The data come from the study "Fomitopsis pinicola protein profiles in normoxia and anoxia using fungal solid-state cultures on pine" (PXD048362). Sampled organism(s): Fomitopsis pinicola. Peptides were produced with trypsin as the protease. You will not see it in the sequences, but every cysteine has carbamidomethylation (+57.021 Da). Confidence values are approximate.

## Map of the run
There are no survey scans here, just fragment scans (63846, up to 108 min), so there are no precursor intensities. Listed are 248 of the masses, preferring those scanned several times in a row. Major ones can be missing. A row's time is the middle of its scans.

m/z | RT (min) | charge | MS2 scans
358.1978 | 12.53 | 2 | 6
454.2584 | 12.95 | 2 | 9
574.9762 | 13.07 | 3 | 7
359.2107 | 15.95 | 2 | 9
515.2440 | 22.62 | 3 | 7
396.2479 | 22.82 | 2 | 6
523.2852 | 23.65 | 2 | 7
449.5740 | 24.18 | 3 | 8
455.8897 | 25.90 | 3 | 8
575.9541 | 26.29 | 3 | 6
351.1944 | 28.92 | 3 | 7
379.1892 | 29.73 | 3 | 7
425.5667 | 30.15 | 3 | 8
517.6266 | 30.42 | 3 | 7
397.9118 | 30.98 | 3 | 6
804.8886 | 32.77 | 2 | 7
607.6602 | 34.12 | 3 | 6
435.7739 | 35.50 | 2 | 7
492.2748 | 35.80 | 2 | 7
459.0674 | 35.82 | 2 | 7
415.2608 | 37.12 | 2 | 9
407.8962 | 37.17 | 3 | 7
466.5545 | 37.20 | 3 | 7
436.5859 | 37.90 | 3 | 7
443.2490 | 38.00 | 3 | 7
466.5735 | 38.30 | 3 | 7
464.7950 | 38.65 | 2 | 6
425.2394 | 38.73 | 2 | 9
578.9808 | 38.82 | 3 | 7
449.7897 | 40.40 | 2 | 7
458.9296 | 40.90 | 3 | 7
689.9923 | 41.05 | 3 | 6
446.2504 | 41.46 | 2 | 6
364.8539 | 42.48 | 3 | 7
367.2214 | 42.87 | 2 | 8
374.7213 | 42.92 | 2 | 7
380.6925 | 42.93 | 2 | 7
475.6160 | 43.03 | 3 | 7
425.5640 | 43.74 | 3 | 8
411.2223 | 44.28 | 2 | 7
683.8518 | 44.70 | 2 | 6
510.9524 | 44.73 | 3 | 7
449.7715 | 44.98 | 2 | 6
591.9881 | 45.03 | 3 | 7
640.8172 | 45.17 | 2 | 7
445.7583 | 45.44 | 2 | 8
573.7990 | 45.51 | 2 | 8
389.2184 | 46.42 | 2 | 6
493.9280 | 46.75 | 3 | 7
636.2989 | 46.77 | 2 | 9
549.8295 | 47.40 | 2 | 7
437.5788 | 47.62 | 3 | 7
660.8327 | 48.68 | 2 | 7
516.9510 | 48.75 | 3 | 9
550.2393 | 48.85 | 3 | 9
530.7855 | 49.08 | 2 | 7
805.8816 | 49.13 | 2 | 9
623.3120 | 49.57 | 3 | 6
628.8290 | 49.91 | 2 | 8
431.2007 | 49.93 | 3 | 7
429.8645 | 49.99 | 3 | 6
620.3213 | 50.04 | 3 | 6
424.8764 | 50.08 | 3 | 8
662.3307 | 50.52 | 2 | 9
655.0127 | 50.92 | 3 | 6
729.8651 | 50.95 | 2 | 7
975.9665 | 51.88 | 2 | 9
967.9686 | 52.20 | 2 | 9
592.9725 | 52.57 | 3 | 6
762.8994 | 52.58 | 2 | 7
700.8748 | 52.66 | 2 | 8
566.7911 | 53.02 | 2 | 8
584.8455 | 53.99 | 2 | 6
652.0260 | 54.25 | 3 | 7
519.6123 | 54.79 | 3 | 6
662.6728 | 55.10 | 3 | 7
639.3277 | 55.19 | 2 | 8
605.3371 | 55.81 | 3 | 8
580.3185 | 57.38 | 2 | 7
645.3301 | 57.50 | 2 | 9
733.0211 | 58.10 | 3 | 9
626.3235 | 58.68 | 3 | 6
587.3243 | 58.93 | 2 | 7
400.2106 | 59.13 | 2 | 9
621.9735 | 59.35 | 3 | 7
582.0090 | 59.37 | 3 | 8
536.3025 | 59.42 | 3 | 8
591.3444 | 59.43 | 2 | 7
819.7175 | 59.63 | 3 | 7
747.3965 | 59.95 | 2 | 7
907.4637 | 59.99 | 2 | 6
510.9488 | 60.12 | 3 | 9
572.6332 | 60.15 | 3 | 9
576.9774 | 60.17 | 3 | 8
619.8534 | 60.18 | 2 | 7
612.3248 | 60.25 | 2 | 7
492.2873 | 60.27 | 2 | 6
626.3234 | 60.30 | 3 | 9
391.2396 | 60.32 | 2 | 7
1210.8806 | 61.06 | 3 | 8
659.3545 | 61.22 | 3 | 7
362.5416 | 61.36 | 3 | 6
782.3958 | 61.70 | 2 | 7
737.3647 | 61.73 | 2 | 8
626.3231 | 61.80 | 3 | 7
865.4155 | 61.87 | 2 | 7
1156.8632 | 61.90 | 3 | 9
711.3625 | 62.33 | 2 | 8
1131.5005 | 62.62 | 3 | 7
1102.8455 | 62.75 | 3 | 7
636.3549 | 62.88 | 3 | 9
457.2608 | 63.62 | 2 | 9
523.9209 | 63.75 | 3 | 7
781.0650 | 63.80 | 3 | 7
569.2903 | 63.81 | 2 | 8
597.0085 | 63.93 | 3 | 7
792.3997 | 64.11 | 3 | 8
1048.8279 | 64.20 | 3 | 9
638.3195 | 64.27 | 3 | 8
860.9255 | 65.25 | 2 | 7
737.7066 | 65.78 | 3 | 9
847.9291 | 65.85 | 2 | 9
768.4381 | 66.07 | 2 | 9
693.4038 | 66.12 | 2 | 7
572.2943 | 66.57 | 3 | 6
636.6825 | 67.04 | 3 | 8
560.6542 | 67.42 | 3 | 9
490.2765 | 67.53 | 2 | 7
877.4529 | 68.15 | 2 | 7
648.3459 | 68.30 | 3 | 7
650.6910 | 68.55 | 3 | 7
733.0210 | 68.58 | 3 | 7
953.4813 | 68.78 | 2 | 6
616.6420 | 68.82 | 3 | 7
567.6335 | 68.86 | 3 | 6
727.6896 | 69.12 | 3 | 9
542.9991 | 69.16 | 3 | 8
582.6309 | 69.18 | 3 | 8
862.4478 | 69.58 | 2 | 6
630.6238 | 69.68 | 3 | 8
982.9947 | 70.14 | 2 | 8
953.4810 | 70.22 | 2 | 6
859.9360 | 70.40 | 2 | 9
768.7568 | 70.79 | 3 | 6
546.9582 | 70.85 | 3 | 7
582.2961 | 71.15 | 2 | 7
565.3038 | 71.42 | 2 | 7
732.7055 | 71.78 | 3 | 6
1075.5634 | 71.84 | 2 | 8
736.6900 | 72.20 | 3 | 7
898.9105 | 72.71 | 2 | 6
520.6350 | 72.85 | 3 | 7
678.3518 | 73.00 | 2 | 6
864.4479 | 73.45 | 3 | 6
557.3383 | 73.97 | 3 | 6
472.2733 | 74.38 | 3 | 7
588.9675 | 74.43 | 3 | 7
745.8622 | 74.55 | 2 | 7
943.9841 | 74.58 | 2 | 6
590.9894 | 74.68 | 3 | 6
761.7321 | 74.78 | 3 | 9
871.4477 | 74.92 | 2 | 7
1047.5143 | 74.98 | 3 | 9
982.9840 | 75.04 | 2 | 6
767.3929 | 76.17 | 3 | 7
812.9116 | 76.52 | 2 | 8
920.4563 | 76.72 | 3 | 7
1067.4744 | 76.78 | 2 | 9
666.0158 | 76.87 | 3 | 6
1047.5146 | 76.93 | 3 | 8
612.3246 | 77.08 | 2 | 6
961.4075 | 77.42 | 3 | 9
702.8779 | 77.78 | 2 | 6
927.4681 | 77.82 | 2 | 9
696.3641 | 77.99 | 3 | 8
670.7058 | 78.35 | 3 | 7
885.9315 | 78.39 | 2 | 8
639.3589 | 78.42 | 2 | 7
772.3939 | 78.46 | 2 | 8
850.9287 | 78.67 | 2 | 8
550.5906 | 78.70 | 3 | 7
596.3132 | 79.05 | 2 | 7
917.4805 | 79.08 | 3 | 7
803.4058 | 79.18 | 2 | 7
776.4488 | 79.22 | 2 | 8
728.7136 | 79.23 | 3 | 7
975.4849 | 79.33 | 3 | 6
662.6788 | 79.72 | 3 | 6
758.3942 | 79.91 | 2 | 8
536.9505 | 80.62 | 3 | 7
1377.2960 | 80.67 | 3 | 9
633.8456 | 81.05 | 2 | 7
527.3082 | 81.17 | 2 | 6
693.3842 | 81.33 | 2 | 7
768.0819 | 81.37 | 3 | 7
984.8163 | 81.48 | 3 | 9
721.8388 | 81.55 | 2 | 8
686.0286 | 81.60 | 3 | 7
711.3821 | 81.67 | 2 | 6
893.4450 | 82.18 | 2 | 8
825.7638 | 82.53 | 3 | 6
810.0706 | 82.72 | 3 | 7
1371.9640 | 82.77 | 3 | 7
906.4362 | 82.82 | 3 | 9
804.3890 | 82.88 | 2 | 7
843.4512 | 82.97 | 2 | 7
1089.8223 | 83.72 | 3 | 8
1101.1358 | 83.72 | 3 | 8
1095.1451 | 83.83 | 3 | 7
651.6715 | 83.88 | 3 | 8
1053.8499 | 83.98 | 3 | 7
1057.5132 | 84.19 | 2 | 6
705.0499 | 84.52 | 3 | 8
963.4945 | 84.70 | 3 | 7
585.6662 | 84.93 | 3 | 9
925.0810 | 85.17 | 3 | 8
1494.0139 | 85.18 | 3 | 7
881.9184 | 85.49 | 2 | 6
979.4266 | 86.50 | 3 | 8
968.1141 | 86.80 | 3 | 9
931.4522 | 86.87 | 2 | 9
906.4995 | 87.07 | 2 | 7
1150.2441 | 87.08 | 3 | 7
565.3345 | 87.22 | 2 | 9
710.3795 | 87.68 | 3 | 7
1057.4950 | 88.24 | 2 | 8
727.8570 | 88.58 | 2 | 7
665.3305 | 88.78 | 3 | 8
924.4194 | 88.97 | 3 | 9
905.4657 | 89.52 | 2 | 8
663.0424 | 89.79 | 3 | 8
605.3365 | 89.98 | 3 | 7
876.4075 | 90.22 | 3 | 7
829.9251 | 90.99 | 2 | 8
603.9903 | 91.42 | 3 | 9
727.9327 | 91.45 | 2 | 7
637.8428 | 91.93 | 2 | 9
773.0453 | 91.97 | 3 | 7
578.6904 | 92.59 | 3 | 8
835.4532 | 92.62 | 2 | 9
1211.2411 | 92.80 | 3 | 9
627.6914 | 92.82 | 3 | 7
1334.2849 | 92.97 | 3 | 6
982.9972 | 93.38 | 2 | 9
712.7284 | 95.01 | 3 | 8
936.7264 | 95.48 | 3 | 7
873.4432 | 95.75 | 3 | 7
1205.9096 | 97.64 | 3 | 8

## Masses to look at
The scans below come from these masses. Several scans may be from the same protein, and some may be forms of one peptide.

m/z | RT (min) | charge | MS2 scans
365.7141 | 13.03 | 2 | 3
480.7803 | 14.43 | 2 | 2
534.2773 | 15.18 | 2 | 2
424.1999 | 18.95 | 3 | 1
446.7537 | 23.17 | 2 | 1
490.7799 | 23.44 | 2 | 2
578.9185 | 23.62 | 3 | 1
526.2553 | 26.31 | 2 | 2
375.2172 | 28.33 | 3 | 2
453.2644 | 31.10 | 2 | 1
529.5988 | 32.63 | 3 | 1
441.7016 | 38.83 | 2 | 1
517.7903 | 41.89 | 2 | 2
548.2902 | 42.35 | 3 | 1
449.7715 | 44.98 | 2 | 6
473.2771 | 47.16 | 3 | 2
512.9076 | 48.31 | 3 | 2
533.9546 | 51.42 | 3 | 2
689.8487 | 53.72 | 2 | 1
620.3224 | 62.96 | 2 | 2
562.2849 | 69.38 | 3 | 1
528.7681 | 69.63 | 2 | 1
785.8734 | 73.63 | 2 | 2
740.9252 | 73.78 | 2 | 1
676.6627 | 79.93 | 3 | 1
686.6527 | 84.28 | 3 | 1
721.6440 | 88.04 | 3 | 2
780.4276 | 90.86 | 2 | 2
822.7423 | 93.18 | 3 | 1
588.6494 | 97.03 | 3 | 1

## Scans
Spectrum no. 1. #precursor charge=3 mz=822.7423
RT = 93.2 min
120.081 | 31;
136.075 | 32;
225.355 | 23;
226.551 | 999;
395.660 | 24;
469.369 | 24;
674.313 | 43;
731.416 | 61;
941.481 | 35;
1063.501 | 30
Fragment assignments: [(120.081, "imm F"), (136.075, "imm Y"), (674.313, "y6+"), (731.416, "b7+"), (1063.501, "y9+")]
Putative IDs:
* HIPNAVVINAGDAMEFLSGGYYK (60%)

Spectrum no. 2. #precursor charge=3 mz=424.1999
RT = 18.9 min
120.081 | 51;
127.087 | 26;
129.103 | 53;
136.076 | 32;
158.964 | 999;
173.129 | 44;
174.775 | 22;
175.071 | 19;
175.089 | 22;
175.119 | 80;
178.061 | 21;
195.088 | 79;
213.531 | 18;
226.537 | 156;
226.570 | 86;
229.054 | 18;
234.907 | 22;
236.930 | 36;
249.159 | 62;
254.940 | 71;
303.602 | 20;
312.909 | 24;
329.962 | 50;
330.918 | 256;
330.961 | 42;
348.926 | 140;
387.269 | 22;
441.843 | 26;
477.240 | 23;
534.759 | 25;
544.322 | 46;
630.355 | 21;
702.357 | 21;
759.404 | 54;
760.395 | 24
Fragment assignments: [(175.089, "a2+"), (175.119, "y1+"), (387.269, "y3+"), (477.240, "y8++"), (534.759, "y9++"), (630.355, "y5+"), (759.404, "y6+")]
Putative IDs:
* MADGHEQDLVR (90%)

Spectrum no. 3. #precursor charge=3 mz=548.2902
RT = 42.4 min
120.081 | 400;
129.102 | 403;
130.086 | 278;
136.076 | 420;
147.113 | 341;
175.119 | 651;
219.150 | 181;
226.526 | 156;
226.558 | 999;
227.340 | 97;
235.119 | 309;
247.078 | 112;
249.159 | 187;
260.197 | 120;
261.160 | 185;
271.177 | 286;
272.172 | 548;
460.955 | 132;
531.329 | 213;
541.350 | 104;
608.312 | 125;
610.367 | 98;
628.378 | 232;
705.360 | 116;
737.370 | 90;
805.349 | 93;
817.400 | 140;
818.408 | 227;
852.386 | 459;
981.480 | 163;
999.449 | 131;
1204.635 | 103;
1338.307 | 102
Fragment assignments: [(120.081, "imm F"), (129.102, "y1-H2O+"), (130.086, "y1-NH3+"), (147.113, "y1+"), (271.177, "b5++"), (541.350, "b5+"), (608.312, "y11++"), (610.367, "b6-H2O+"), (628.378, "b6+"), (705.360, "b13++"), (805.349, "y7+")]
Putative IDs:
* RLTGLSPLDGHDFSK (90%)

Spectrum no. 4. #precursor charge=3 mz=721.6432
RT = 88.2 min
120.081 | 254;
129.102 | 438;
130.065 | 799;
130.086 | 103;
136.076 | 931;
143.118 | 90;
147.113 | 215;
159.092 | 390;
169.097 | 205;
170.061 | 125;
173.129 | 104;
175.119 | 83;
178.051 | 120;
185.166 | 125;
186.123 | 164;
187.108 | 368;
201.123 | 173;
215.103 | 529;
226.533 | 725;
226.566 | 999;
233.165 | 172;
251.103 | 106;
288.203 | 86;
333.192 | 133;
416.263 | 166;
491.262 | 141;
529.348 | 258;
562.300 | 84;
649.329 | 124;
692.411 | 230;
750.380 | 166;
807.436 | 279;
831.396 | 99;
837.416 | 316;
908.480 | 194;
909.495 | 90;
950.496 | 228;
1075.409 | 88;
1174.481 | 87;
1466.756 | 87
Fragment assignments: none
Putative IDs: no confident match

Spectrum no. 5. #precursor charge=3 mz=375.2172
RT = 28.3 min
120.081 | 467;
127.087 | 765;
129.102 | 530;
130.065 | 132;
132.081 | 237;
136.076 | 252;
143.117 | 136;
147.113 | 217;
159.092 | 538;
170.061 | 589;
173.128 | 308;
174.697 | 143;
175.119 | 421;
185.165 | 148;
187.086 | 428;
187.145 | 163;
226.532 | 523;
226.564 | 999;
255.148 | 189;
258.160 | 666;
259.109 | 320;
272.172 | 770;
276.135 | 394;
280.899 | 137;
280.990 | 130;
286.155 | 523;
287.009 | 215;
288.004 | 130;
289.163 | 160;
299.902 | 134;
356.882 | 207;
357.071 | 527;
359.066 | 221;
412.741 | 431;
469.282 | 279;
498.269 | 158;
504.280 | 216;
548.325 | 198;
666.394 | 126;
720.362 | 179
Fragment assignments: [(159.092, "imm W"), (175.119, "y1+"), (255.148, "y2-NH3+"), (272.172, "y2+"), (412.741, "y7++"), (469.282, "y8++"), (498.269, "y4+")]
Putative IDs:
* WIAVRPEPR (99%)

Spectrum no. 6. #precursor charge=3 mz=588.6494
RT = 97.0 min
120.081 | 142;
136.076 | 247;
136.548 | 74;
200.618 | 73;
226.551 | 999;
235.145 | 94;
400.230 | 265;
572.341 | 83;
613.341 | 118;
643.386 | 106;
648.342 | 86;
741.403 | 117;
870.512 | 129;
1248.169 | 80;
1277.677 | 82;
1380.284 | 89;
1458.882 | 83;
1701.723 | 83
Fragment assignments: [(136.076, "imm Y"), (200.618, "y4++"), (235.145, "a2+"), (400.230, "y4+"), (613.341, "y6+"), (741.403, "y7+")]
Putative IDs:
* YVYLEELLQNVPGAR (60%)

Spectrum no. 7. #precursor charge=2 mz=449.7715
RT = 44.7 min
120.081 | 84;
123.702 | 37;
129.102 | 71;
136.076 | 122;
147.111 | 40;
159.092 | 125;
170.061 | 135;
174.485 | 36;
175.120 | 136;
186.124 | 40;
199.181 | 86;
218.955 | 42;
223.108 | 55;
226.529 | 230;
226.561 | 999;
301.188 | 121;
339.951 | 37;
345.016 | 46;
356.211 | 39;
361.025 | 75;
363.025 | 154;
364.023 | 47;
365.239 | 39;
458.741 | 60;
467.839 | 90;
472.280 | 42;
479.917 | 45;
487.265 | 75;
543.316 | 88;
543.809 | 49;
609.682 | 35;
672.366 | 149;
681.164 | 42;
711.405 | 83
Fragment assignments: [(175.120, "y1+"), (199.181, "a2+"), (356.211, "b3+"), (472.280, "y4+"), (543.316, "y5+"), (672.366, "y6+")]
Putative IDs:
* LLEAPSLR (75%)

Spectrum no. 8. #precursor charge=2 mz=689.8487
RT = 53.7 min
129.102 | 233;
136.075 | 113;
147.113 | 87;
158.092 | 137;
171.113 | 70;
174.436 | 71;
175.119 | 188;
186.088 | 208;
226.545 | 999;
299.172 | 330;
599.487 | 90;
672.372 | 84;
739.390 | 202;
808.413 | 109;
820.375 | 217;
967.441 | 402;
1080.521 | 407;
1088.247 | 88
Fragment assignments: [(158.092, "a2+"), (175.119, "y1+"), (186.088, "b2+"), (299.172, "b3+"), (820.375, "y8+"), (967.441, "y9+"), (1080.521, "y10+")]
Putative IDs:
* NAIIFGGVNTCGR (90%)

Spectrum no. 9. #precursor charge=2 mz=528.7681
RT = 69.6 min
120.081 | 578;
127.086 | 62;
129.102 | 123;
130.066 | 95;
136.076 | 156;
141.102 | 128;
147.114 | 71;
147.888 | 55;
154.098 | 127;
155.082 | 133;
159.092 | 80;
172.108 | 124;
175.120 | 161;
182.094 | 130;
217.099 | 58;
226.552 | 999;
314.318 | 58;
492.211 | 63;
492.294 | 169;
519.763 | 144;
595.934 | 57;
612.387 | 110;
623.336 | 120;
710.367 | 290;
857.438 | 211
Fragment assignments: [(120.081, "imm F"), (172.108, "a2+"), (175.120, "y1+"), (182.094, "b2-H2O+"), (492.294, "y4+"), (519.763, "parent-H2O++"), (623.336, "y5+"), (710.367, "y6+"), (857.438, "y7+")]
Putative IDs:
* QAFSMGLFR (99%)

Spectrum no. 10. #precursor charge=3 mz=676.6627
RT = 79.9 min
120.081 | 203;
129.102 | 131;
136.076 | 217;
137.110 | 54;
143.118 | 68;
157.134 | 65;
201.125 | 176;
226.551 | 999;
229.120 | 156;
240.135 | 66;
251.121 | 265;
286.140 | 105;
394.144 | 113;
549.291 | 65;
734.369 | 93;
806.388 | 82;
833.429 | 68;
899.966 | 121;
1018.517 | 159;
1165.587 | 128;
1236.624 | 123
Fragment assignments: [(120.081, "imm F"), (129.102, "y1-H2O+"), (251.121, "a2+"), (286.140, "internal ADV"), (394.144, "b3+"), (734.369, "y6+"), (833.429, "y7+"), (1018.517, "y9+"), (1165.587, "y10+"), (1236.624, "y11+")]
Putative IDs:
* MFDIADVAFGQVSDQEKK (90%)

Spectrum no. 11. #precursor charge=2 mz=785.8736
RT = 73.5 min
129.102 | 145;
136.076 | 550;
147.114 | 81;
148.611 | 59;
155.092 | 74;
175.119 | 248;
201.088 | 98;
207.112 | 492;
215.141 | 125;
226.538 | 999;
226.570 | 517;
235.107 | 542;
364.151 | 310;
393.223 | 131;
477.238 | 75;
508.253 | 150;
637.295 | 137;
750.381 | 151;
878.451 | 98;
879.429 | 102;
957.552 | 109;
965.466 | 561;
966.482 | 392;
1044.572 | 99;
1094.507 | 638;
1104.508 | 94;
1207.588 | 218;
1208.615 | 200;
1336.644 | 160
Fragment assignments: [(136.076, "imm Y"), (175.119, "y1+"), (201.088, "internal AE"), (207.112, "a2+"), (235.107, "b2+"), (364.151, "b3+"), (393.223, "y3+"), (477.238, "b4+"), (508.253, "y4+"), (637.295, "y5+"), (750.381, "y6+"), (878.451, "y7+"), (965.466, "y8+"), (1094.507, "y9+"), (1207.588, "y10+"), (1336.644, "y11+")]
Putative IDs:
* YAELESQLEDFAR (99%)

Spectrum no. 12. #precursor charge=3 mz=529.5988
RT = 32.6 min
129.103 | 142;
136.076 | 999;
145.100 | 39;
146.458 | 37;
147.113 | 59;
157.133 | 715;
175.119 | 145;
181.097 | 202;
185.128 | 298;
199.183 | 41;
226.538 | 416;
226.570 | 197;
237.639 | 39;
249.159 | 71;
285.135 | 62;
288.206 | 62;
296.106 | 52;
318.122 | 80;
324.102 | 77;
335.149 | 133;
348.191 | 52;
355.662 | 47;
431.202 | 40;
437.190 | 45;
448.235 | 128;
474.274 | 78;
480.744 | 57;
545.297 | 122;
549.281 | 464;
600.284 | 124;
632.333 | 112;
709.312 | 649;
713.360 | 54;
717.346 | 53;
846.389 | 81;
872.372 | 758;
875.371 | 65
Fragment assignments: [(129.103, "y1-H2O+"), (147.113, "y1+"), (285.135, "b2+"), (448.235, "y4+"), (545.297, "y5+"), (600.284, "b5+"), (713.360, "b6+")]
Putative IDs:
* HFESVLQSNPATEK (90%)
Probably co-isolated: ALYCTICR, charge 2, m/z 528.75; its peaks: y1+ 175.119, b2+ 185.128, y2+ 335.149, b3+ 348.191, y4+ 549.281, y5+ 709.312, y6+ 872.372

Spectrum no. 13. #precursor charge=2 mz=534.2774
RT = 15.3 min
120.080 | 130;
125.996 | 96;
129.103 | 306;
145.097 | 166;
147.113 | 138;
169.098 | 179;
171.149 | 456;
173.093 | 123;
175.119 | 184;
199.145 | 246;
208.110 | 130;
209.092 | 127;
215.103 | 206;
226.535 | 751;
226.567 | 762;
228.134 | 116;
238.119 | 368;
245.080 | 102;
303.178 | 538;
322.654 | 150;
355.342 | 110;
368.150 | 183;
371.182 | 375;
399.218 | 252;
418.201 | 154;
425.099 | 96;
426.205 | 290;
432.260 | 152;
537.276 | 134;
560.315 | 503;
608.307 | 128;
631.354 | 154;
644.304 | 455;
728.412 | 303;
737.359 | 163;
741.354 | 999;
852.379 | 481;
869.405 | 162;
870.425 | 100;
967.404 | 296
Fragment assignments: [(171.149, "a2+"), (175.119, "y1+"), (199.145, "b2+"), (228.134, "internal VQ"), (245.080, "internal ED"), (303.178, "y2+"), (322.654, "y5++"), (371.182, "y6++"), (418.201, "y3+"), (426.205, "y7-H2O++"), (644.304, "y5+"), (741.354, "y6+"), (852.379, "y7-NH3+"), (869.405, "y7+")]
Putative IDs:
* VVQPPEDQR (99%)

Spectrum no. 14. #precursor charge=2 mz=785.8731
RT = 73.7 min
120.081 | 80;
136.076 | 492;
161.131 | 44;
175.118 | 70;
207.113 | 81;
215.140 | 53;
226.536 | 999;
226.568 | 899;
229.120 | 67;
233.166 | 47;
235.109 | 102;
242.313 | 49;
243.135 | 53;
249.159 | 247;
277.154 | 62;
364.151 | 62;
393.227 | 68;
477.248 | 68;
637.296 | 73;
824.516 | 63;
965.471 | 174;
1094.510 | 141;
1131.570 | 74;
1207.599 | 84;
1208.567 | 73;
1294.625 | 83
The same precursor as scan 11 and at about the same time. Shared peaks include that scan's b2+, b3+, y1+, y3+, y5+, y8+, y9+ and y10+.
Fragment assignments: [(120.081, "imm F"), (136.076, "imm Y"), (175.118, "y1+"), (207.113, "a2+"), (235.109, "b2+"), (364.151, "b3+"), (393.227, "y3+"), (637.296, "y5+"), (965.471, "y8+"), (1094.510, "y9+"), (1207.599, "y10+")]
Putative IDs:
* YAELESQLEDFAR (99%)

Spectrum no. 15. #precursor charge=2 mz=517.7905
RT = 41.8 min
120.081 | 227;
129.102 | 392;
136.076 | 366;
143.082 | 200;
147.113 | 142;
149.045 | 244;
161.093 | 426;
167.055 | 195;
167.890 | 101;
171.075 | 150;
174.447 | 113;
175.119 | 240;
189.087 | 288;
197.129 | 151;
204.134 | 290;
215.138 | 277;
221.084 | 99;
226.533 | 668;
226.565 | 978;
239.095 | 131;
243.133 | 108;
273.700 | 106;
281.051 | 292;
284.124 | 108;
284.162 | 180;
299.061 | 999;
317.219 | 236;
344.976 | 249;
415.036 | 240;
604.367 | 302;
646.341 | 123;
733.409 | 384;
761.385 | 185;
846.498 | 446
Fragment assignments: [(129.102, "y1-H2O+"), (147.113, "y1+"), (161.093, "a2+"), (171.075, "b2-H2O+"), (189.087, "b2+"), (204.134, "y2+"), (284.162, "b3-H2O+"), (317.219, "y3+"), (604.367, "y6+"), (733.409, "y7+"), (846.498, "y8+")]
Putative IDs:
* STLESTVLGK (99%)

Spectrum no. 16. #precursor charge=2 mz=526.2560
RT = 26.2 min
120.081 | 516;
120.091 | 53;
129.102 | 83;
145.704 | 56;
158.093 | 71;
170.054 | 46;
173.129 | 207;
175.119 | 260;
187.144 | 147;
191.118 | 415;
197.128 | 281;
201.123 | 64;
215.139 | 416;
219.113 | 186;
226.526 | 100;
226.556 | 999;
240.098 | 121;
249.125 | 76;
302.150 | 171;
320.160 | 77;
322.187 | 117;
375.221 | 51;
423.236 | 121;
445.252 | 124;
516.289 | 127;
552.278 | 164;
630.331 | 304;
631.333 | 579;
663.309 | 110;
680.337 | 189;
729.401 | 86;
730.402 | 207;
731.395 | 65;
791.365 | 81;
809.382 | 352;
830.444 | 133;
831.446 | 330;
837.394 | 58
Fragment assignments: [(120.081, "imm F"), (158.093, "y1-NH3+"), (175.119, "y1+"), (215.139, "a2+"), (322.187, "y2+"), (423.236, "y3+"), (552.278, "y4+"), (663.309, "y5-NH3+"), (680.337, "y5+"), (791.365, "y6-H2O+"), (809.382, "y6+")]
Putative IDs:
* EIEQETFR (99%)
Probably co-isolated: AFTVNAAQAR, charge 2, m/z 524.78; its peaks: b2+ 219.113, b3+ 320.160, y4+ 445.252, y5+ 516.289, y6+ 630.331, y7+ 729.401, y8+ 830.444

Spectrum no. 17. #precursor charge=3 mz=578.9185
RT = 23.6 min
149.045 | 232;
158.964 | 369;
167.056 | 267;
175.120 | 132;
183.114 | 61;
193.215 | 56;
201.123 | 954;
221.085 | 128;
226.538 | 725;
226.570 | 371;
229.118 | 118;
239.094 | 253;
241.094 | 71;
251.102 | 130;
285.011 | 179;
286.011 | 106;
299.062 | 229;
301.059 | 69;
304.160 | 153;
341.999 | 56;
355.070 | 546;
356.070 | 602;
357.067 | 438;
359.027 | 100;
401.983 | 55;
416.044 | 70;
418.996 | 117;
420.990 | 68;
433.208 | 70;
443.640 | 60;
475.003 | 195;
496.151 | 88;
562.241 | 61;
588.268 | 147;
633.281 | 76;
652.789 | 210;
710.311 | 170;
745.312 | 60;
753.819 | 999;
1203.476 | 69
Fragment assignments: none
Putative IDs: not identified

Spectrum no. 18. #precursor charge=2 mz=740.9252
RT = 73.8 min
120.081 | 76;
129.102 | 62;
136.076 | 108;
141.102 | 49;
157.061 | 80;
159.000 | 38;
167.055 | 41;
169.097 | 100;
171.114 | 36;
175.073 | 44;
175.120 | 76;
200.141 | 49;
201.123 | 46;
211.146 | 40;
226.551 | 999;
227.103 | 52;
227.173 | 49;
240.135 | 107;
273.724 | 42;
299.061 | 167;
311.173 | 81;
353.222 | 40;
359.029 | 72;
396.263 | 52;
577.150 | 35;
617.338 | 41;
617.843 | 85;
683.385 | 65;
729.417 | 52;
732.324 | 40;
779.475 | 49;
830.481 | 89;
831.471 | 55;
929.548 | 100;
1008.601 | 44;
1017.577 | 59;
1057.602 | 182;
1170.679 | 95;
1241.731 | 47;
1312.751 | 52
Fragment assignments: [(141.102, "a2+"), (169.097, "b2+"), (175.120, "y1+"), (240.135, "b3+"), (311.173, "b4+"), (353.222, "internal PAAI"), (729.417, "y6+"), (830.481, "y7+"), (929.548, "y8+"), (1057.602, "y9+"), (1170.679, "y10+"), (1241.731, "y11+"), (1312.751, "y12+")]
Putative IDs:
* APAAIQVTAEQLLR (99%)

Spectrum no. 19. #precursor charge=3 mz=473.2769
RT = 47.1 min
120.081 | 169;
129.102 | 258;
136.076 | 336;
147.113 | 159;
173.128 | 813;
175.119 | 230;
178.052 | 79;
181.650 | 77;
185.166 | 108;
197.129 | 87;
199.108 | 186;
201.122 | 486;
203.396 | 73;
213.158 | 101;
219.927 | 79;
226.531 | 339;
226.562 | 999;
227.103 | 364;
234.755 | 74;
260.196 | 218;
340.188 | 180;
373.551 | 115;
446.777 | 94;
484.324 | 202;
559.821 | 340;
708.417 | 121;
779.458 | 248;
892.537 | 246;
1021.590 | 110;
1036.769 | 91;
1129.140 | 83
Fragment assignments: [(173.128, "a2+"), (175.119, "y1+"), (197.129, "internal VP"), (199.108, "internal PE-CO"), (201.122, "b2+"), (227.103, "internal PE"), (340.188, "internal PEL"), (373.551, "y10+++"), (446.777, "y8++"), (484.324, "y4+"), (559.821, "y10++"), (708.417, "y6+"), (779.458, "y7+"), (892.537, "y8+"), (1021.590, "y9+")]
Putative IDs:
* TVVPELASHPLVR (99%)

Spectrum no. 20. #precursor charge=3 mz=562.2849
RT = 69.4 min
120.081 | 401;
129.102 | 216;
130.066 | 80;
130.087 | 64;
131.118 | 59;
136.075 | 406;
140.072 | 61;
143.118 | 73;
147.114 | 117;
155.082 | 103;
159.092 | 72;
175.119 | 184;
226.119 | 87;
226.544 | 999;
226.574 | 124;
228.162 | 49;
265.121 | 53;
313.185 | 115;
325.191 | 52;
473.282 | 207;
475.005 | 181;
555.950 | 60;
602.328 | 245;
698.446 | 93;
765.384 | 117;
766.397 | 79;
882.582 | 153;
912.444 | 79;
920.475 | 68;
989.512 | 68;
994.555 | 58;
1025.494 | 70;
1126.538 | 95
Fragment assignments: [(120.081, "imm F"), (136.075, "imm Y"), (175.119, "y1+"), (473.282, "y4+"), (602.328, "y5+"), (765.384, "y6+"), (912.444, "y7+"), (1126.538, "y9+")]
Putative IDs:
* MADKLVDFYEANLR (90%)

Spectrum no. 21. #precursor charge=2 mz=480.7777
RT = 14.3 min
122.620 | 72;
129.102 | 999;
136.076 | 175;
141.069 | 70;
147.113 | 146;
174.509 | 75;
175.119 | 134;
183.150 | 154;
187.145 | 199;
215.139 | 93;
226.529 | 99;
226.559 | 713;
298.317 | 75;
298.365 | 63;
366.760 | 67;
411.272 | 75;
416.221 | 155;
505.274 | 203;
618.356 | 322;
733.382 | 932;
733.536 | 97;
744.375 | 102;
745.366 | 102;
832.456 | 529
Fragment assignments: [(175.119, "y1+"), (505.274, "y5+"), (618.356, "y6+"), (733.382, "y7+"), (832.456, "y8+")]
Putative IDs:
* KVDITAGTR (99%)

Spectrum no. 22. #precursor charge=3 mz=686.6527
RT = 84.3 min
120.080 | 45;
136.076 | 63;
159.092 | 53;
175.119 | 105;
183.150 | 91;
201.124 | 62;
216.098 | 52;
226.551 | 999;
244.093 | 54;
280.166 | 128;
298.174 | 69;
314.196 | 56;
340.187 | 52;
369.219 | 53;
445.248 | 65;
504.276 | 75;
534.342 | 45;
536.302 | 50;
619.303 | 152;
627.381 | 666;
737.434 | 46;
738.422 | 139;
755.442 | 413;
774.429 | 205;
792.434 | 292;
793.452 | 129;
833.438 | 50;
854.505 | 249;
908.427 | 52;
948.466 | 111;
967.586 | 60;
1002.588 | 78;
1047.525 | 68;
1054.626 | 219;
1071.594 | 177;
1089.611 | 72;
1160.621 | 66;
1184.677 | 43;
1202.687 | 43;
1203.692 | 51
Fragment assignments: [(159.092, "imm W"), (175.119, "y1+"), (216.098, "a2+"), (244.093, "b2+"), (504.276, "y4+"), (619.303, "y5+"), (833.438, "y7+"), (948.466, "y8+"), (1047.525, "y9+"), (1160.621, "y10+")]
Putative IDs:
* NEDTWDHLVDTIDTVER (90%)
Probably co-isolated: GLIHLNGSPISLVQPEILR, charge 3, m/z 686.07; its peaks: b5+ 534.342, y5+ 627.381, y6+ 755.442, b8+ 792.434, y7+ 854.505, y9+ 1054.626, b11+ 1089.611, b12+ 1202.687

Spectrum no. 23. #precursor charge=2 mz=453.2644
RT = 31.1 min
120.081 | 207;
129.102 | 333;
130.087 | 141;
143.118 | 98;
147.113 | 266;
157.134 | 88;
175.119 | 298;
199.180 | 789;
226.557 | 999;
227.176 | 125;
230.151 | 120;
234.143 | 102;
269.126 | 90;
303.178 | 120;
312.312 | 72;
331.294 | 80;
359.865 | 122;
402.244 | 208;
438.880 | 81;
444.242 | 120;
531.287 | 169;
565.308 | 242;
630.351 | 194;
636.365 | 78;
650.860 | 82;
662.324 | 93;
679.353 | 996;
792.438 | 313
Fragment assignments: [(175.119, "y1+"), (199.180, "a2+"), (227.176, "b2+"), (303.178, "y2+"), (402.244, "y3+"), (565.308, "y4+"), (662.324, "y5-NH3+"), (679.353, "y5+"), (792.438, "y6+")]
Putative IDs:
* LLNYVQR (98%)

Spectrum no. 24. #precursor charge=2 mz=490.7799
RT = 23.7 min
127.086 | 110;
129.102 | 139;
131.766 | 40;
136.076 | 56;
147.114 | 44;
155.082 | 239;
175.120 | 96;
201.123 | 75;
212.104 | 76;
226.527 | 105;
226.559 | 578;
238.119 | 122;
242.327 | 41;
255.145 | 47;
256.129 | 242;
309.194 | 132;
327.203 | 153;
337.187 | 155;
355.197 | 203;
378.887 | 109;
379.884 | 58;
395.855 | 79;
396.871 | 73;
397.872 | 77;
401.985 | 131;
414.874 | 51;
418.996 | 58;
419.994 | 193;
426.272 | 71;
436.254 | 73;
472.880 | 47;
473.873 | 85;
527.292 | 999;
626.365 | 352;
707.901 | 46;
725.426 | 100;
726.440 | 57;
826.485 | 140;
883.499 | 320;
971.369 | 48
Fragment assignments: [(127.086, "a2+"), (155.082, "b2+"), (175.120, "y1+"), (201.123, "internal TV"), (238.119, "b3-H2O+"), (255.145, "y2-NH3+"), (256.129, "b3+"), (327.203, "a4+"), (337.187, "b4-H2O+"), (355.197, "b4+"), (436.254, "b5-H2O+"), (527.292, "y5+"), (626.365, "y6+"), (725.426, "y7+"), (826.485, "y8+"), (883.499, "y9+")]
Putative IDs:
* PGTVVPSAPR (99%)

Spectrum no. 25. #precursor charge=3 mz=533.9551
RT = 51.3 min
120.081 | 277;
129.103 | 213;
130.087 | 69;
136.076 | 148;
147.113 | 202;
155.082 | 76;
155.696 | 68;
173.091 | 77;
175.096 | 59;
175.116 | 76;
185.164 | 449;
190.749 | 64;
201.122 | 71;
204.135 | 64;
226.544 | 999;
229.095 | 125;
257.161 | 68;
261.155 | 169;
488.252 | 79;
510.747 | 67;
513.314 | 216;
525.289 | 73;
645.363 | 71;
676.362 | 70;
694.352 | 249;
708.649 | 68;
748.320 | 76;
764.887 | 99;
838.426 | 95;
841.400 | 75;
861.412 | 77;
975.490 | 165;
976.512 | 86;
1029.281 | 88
Fragment assignments: [(129.103, "y1-H2O+"), (130.087, "y1-NH3+"), (136.076, "imm Y"), (147.113, "y1+"), (185.164, "a2+"), (204.135, "y2+"), (229.095, "internal GGN"), (261.155, "y3+"), (488.252, "y9++"), (694.352, "y14++"), (838.426, "y8+"), (975.490, "y9+")]
Putative IDs:
* LVGGNLAHYTAELGGK (90%)

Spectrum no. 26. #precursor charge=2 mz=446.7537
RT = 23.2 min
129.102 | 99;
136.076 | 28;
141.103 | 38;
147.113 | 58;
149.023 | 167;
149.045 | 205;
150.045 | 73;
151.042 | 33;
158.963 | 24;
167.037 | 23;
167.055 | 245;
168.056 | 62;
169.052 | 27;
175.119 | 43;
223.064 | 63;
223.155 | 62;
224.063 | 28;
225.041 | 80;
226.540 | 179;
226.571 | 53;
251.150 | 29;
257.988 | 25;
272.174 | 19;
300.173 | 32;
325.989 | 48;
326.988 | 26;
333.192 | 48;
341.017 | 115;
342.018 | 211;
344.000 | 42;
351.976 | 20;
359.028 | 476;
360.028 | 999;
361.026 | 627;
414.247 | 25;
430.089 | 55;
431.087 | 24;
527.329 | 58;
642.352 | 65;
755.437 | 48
Fragment assignments: [(175.119, "y1+"), (223.155, "a2+"), (251.150, "b2+"), (414.247, "y4+"), (527.329, "y5+"), (642.352, "y6+"), (755.437, "y7+")]
Putative IDs:
* HLDLPAAR (90%)

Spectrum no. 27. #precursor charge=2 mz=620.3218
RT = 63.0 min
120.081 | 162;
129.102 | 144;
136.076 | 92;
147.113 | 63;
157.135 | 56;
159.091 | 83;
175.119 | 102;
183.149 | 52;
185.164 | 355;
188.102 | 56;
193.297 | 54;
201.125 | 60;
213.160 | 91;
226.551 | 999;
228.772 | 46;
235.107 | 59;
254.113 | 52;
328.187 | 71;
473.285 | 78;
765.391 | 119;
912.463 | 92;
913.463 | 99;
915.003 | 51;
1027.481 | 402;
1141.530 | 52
Compared with scan 20, the neutral mass is about 445.20 Da lighter. The peaks in common include that scan's y1+, y4+, y6+ and y7+.
Fragment assignments: [(120.081, "imm F"), (136.076, "imm Y"), (175.119, "y1+"), (185.164, "a2+"), (213.160, "b2+"), (328.187, "b3+"), (473.285, "y4+"), (765.391, "y6+"), (912.463, "y7+"), (913.463, "y7+ 13C"), (1027.481, "y8+")]
Putative IDs:
* LVDFYEANLR (99%)

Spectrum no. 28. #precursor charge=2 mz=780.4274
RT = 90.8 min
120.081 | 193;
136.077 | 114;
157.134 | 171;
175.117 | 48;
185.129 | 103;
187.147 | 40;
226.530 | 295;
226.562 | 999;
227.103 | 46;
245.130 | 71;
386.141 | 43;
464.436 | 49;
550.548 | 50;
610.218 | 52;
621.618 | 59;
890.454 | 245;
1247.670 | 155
Fragment assignments: [(120.081, "imm F"), (157.134, "a2+"), (185.129, "b2+"), (890.454, "y8+"), (1247.670, "y11+")]
Putative IDs:
* ALQPFLPEIGEFAK (60%)

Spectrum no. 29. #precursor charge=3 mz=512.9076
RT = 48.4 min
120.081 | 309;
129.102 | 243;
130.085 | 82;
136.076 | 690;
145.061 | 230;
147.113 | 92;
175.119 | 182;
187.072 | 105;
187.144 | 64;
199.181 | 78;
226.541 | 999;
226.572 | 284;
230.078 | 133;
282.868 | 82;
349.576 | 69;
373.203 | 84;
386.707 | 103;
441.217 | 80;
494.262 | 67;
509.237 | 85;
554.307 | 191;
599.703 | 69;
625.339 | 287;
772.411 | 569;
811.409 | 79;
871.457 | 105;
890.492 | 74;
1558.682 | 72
Fragment assignments: [(120.081, "imm F"), (136.076, "imm Y"), (145.061, "b2+"), (175.119, "y1+"), (187.072, "internal GE"), (230.078, "internal DN"), (386.707, "y6++"), (441.217, "y3+"), (554.307, "y4+"), (625.339, "y5+"), (772.411, "y6+")]
Putative IDs:
* SGEYDNVFALHER (99%)

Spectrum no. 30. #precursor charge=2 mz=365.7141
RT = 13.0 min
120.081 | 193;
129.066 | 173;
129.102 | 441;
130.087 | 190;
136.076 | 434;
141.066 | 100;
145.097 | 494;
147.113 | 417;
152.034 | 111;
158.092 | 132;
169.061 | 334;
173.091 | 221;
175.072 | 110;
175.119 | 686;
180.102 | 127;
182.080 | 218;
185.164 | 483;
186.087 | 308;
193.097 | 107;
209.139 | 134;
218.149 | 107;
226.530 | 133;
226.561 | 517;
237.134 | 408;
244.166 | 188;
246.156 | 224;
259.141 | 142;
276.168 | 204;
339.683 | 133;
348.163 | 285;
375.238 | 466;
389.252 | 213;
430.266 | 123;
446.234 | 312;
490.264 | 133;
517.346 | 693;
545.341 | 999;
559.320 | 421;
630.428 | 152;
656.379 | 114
Fragment assignments: [(158.092, "a2+"), (169.061, "b2-NH3+"), (175.119, "y1+"), (186.087, "b2+"), (259.141, "y2-NH3+"), (276.168, "y2+"), (375.238, "y3+"), (545.341, "y5+"), (656.379, "y6-NH3+")]
Putative IDs:
* GQGIVTR (55%)

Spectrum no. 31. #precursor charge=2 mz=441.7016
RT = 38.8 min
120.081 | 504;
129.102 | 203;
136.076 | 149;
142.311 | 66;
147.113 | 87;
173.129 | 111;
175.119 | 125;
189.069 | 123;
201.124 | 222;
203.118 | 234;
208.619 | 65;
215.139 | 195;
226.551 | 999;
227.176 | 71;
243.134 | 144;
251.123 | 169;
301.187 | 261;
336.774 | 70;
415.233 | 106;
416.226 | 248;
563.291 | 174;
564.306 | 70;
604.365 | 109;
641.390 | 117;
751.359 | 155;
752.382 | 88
Fragment assignments: [(120.081, "imm F"), (175.119, "y1+"), (189.069, "b2+"), (208.619, "y4++"), (416.226, "y4+"), (563.291, "y5+"), (751.359, "y7+")]
Putative IDs:
* MGMFPSGR (98%)

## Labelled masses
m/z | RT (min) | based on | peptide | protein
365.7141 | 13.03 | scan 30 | GQGIVTR (uncertain) | Dynamin protein dnm1 (S8EXQ4), if the peptide is right
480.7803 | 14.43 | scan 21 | KVDITAGTR | Aldehyde dehydrogenase domain-containing protein (S8EEX1)
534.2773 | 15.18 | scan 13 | VVQPPEDQR | Fe2OG dioxygenase domain-containing protein (S8EJ17)
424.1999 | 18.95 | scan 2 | MADGHEQDLVR | Fe2OG dioxygenase domain-containing protein (S8EJ17)
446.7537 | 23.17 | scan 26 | HLDLPAAR | Pre-mRNA-splicing factor CLF1 (S8DKH7)
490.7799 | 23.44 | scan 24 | PGTVVPSAPR | Fe2OG dioxygenase domain-containing protein (S8EJ17)
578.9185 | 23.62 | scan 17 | unassigned | -
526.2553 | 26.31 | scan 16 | EIEQETFR | Dynamin protein dnm1 (S8EXQ4)
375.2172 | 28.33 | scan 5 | WIAVRPEPR | a variant or close relative of Pre-mRNA-splicing factor CLF1 (S8DKH7)
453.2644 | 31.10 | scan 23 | LLNYVQR | Aldehyde dehydrogenase domain-containing protein (S8EEX1)
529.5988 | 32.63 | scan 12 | HFESVLQSNPATEK | Glutathione S-transferase C-terminal-like protein (S8EAX0)
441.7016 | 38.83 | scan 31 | MGMFPSGR | Chromo domain-containing protein (S8FHU1)
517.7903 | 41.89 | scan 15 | STLESTVLGK | Pre-mRNA-splicing factor CLF1 (S8DKH7)
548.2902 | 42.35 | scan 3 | RLTGLSPLDGHDFSK | Aldehyde dehydrogenase domain-containing protein (S8EEX1)
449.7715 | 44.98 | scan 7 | LLEAPSLR (uncertain) | Dynamin protein dnm1 (S8EXQ4), if the peptide is right
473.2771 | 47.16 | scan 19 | TVVPELASHPLVR | Aldehyde dehydrogenase domain-containing protein (S8EEX1)
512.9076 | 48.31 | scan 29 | SGEYDNVFALHER | Glutathione S-transferase C-terminal-like protein (S8EAX0)
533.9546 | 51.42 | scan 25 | LVGGNLAHYTAELGGK | Aldehyde dehydrogenase domain-containing protein (S8EEX1)
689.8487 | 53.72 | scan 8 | NAIIFGGVNTCGR | Uncharacterized protein (S8FPI7)
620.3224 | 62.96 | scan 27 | LVDFYEANLR | Chromo domain-containing protein (S8FHU1)
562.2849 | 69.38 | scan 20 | MADKLVDFYEANLR | Chromo domain-containing protein (S8FHU1)
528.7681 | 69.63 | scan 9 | QAFSMGLFR | Glutathione S-transferase C-terminal-like protein (S8EAX0)
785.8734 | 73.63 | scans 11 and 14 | YAELESQLEDFAR | Pre-mRNA-splicing factor CLF1 (S8DKH7)
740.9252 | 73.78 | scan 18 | APAAIQVTAEQLLR | Pre-mRNA-splicing factor CLF1 (S8DKH7)
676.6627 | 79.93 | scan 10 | MFDIADVAFGQVSDQEKK | Fe2OG dioxygenase domain-containing protein (S8EJ17)
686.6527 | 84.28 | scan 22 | NEDTWDHLVDTIDTVER | Chromo domain-containing protein (S8FHU1)
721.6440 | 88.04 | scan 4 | unassigned | -
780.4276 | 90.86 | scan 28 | ALQPFLPEIGEFAK (uncertain) | Fe2OG dioxygenase domain-containing protein (S8EJ17), if the peptide is right
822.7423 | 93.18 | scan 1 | HIPNAVVINAGDAMEFLSGGYYK (uncertain) | Fe2OG dioxygenase domain-containing protein (S8EJ17), if the peptide is right
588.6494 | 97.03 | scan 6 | YVYLEELLQNVPGAR (uncertain) | a variant or close relative of Pre-mRNA-splicing factor CLF1 (S8DKH7), if the peptide is right

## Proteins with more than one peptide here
- Scans 2, 10, 13 and 24: 4 peptides of Fe2OG dioxygenase domain-containing protein (FOMPIDRAFT_90926, S8EJ17, Fomitopsis schrenkii). These scans cover residues 2-11, 73-90, 273-281 and 345-355 of its 363 residues. Scans 1 and 28 may belong here too.
- Scans 3, 19, 21, 23 and 25: 5 peptides of Aldehyde dehydrogenase domain-containing protein (FOMPIDRAFT_127176, S8EEX1, Fomitopsis schrenkii). These scans cover residues 96-102, 173-194, 202-217 and 318-332 of its 474 residues.
- Scans 5, 11, 14, 15, 18 and 26: 5 peptides of Pre-mRNA-splicing factor CLF1 (FOMPIDRAFT_1026325, S8DKH7, Fomitopsis schrenkii) or of its close relatives. Scan 6 may belong here too.
- Scans 9, 12 and 29: 3 peptides of Glutathione S-transferase C-terminal-like protein (FOMPIDRAFT_161019, S8EAX0, Fomitopsis schrenkii). These scans cover residues 174-187, 226-238 and 255-263 of its 272 residues.
- Scans 20, 22, 27 and 31: 4 peptides of Chromo domain-containing protein (FOMPIDRAFT_1121337, S8FHU1, Fomitopsis schrenkii). These scans cover residues 28-35, 175-191 and 220-233 of its 241 residues.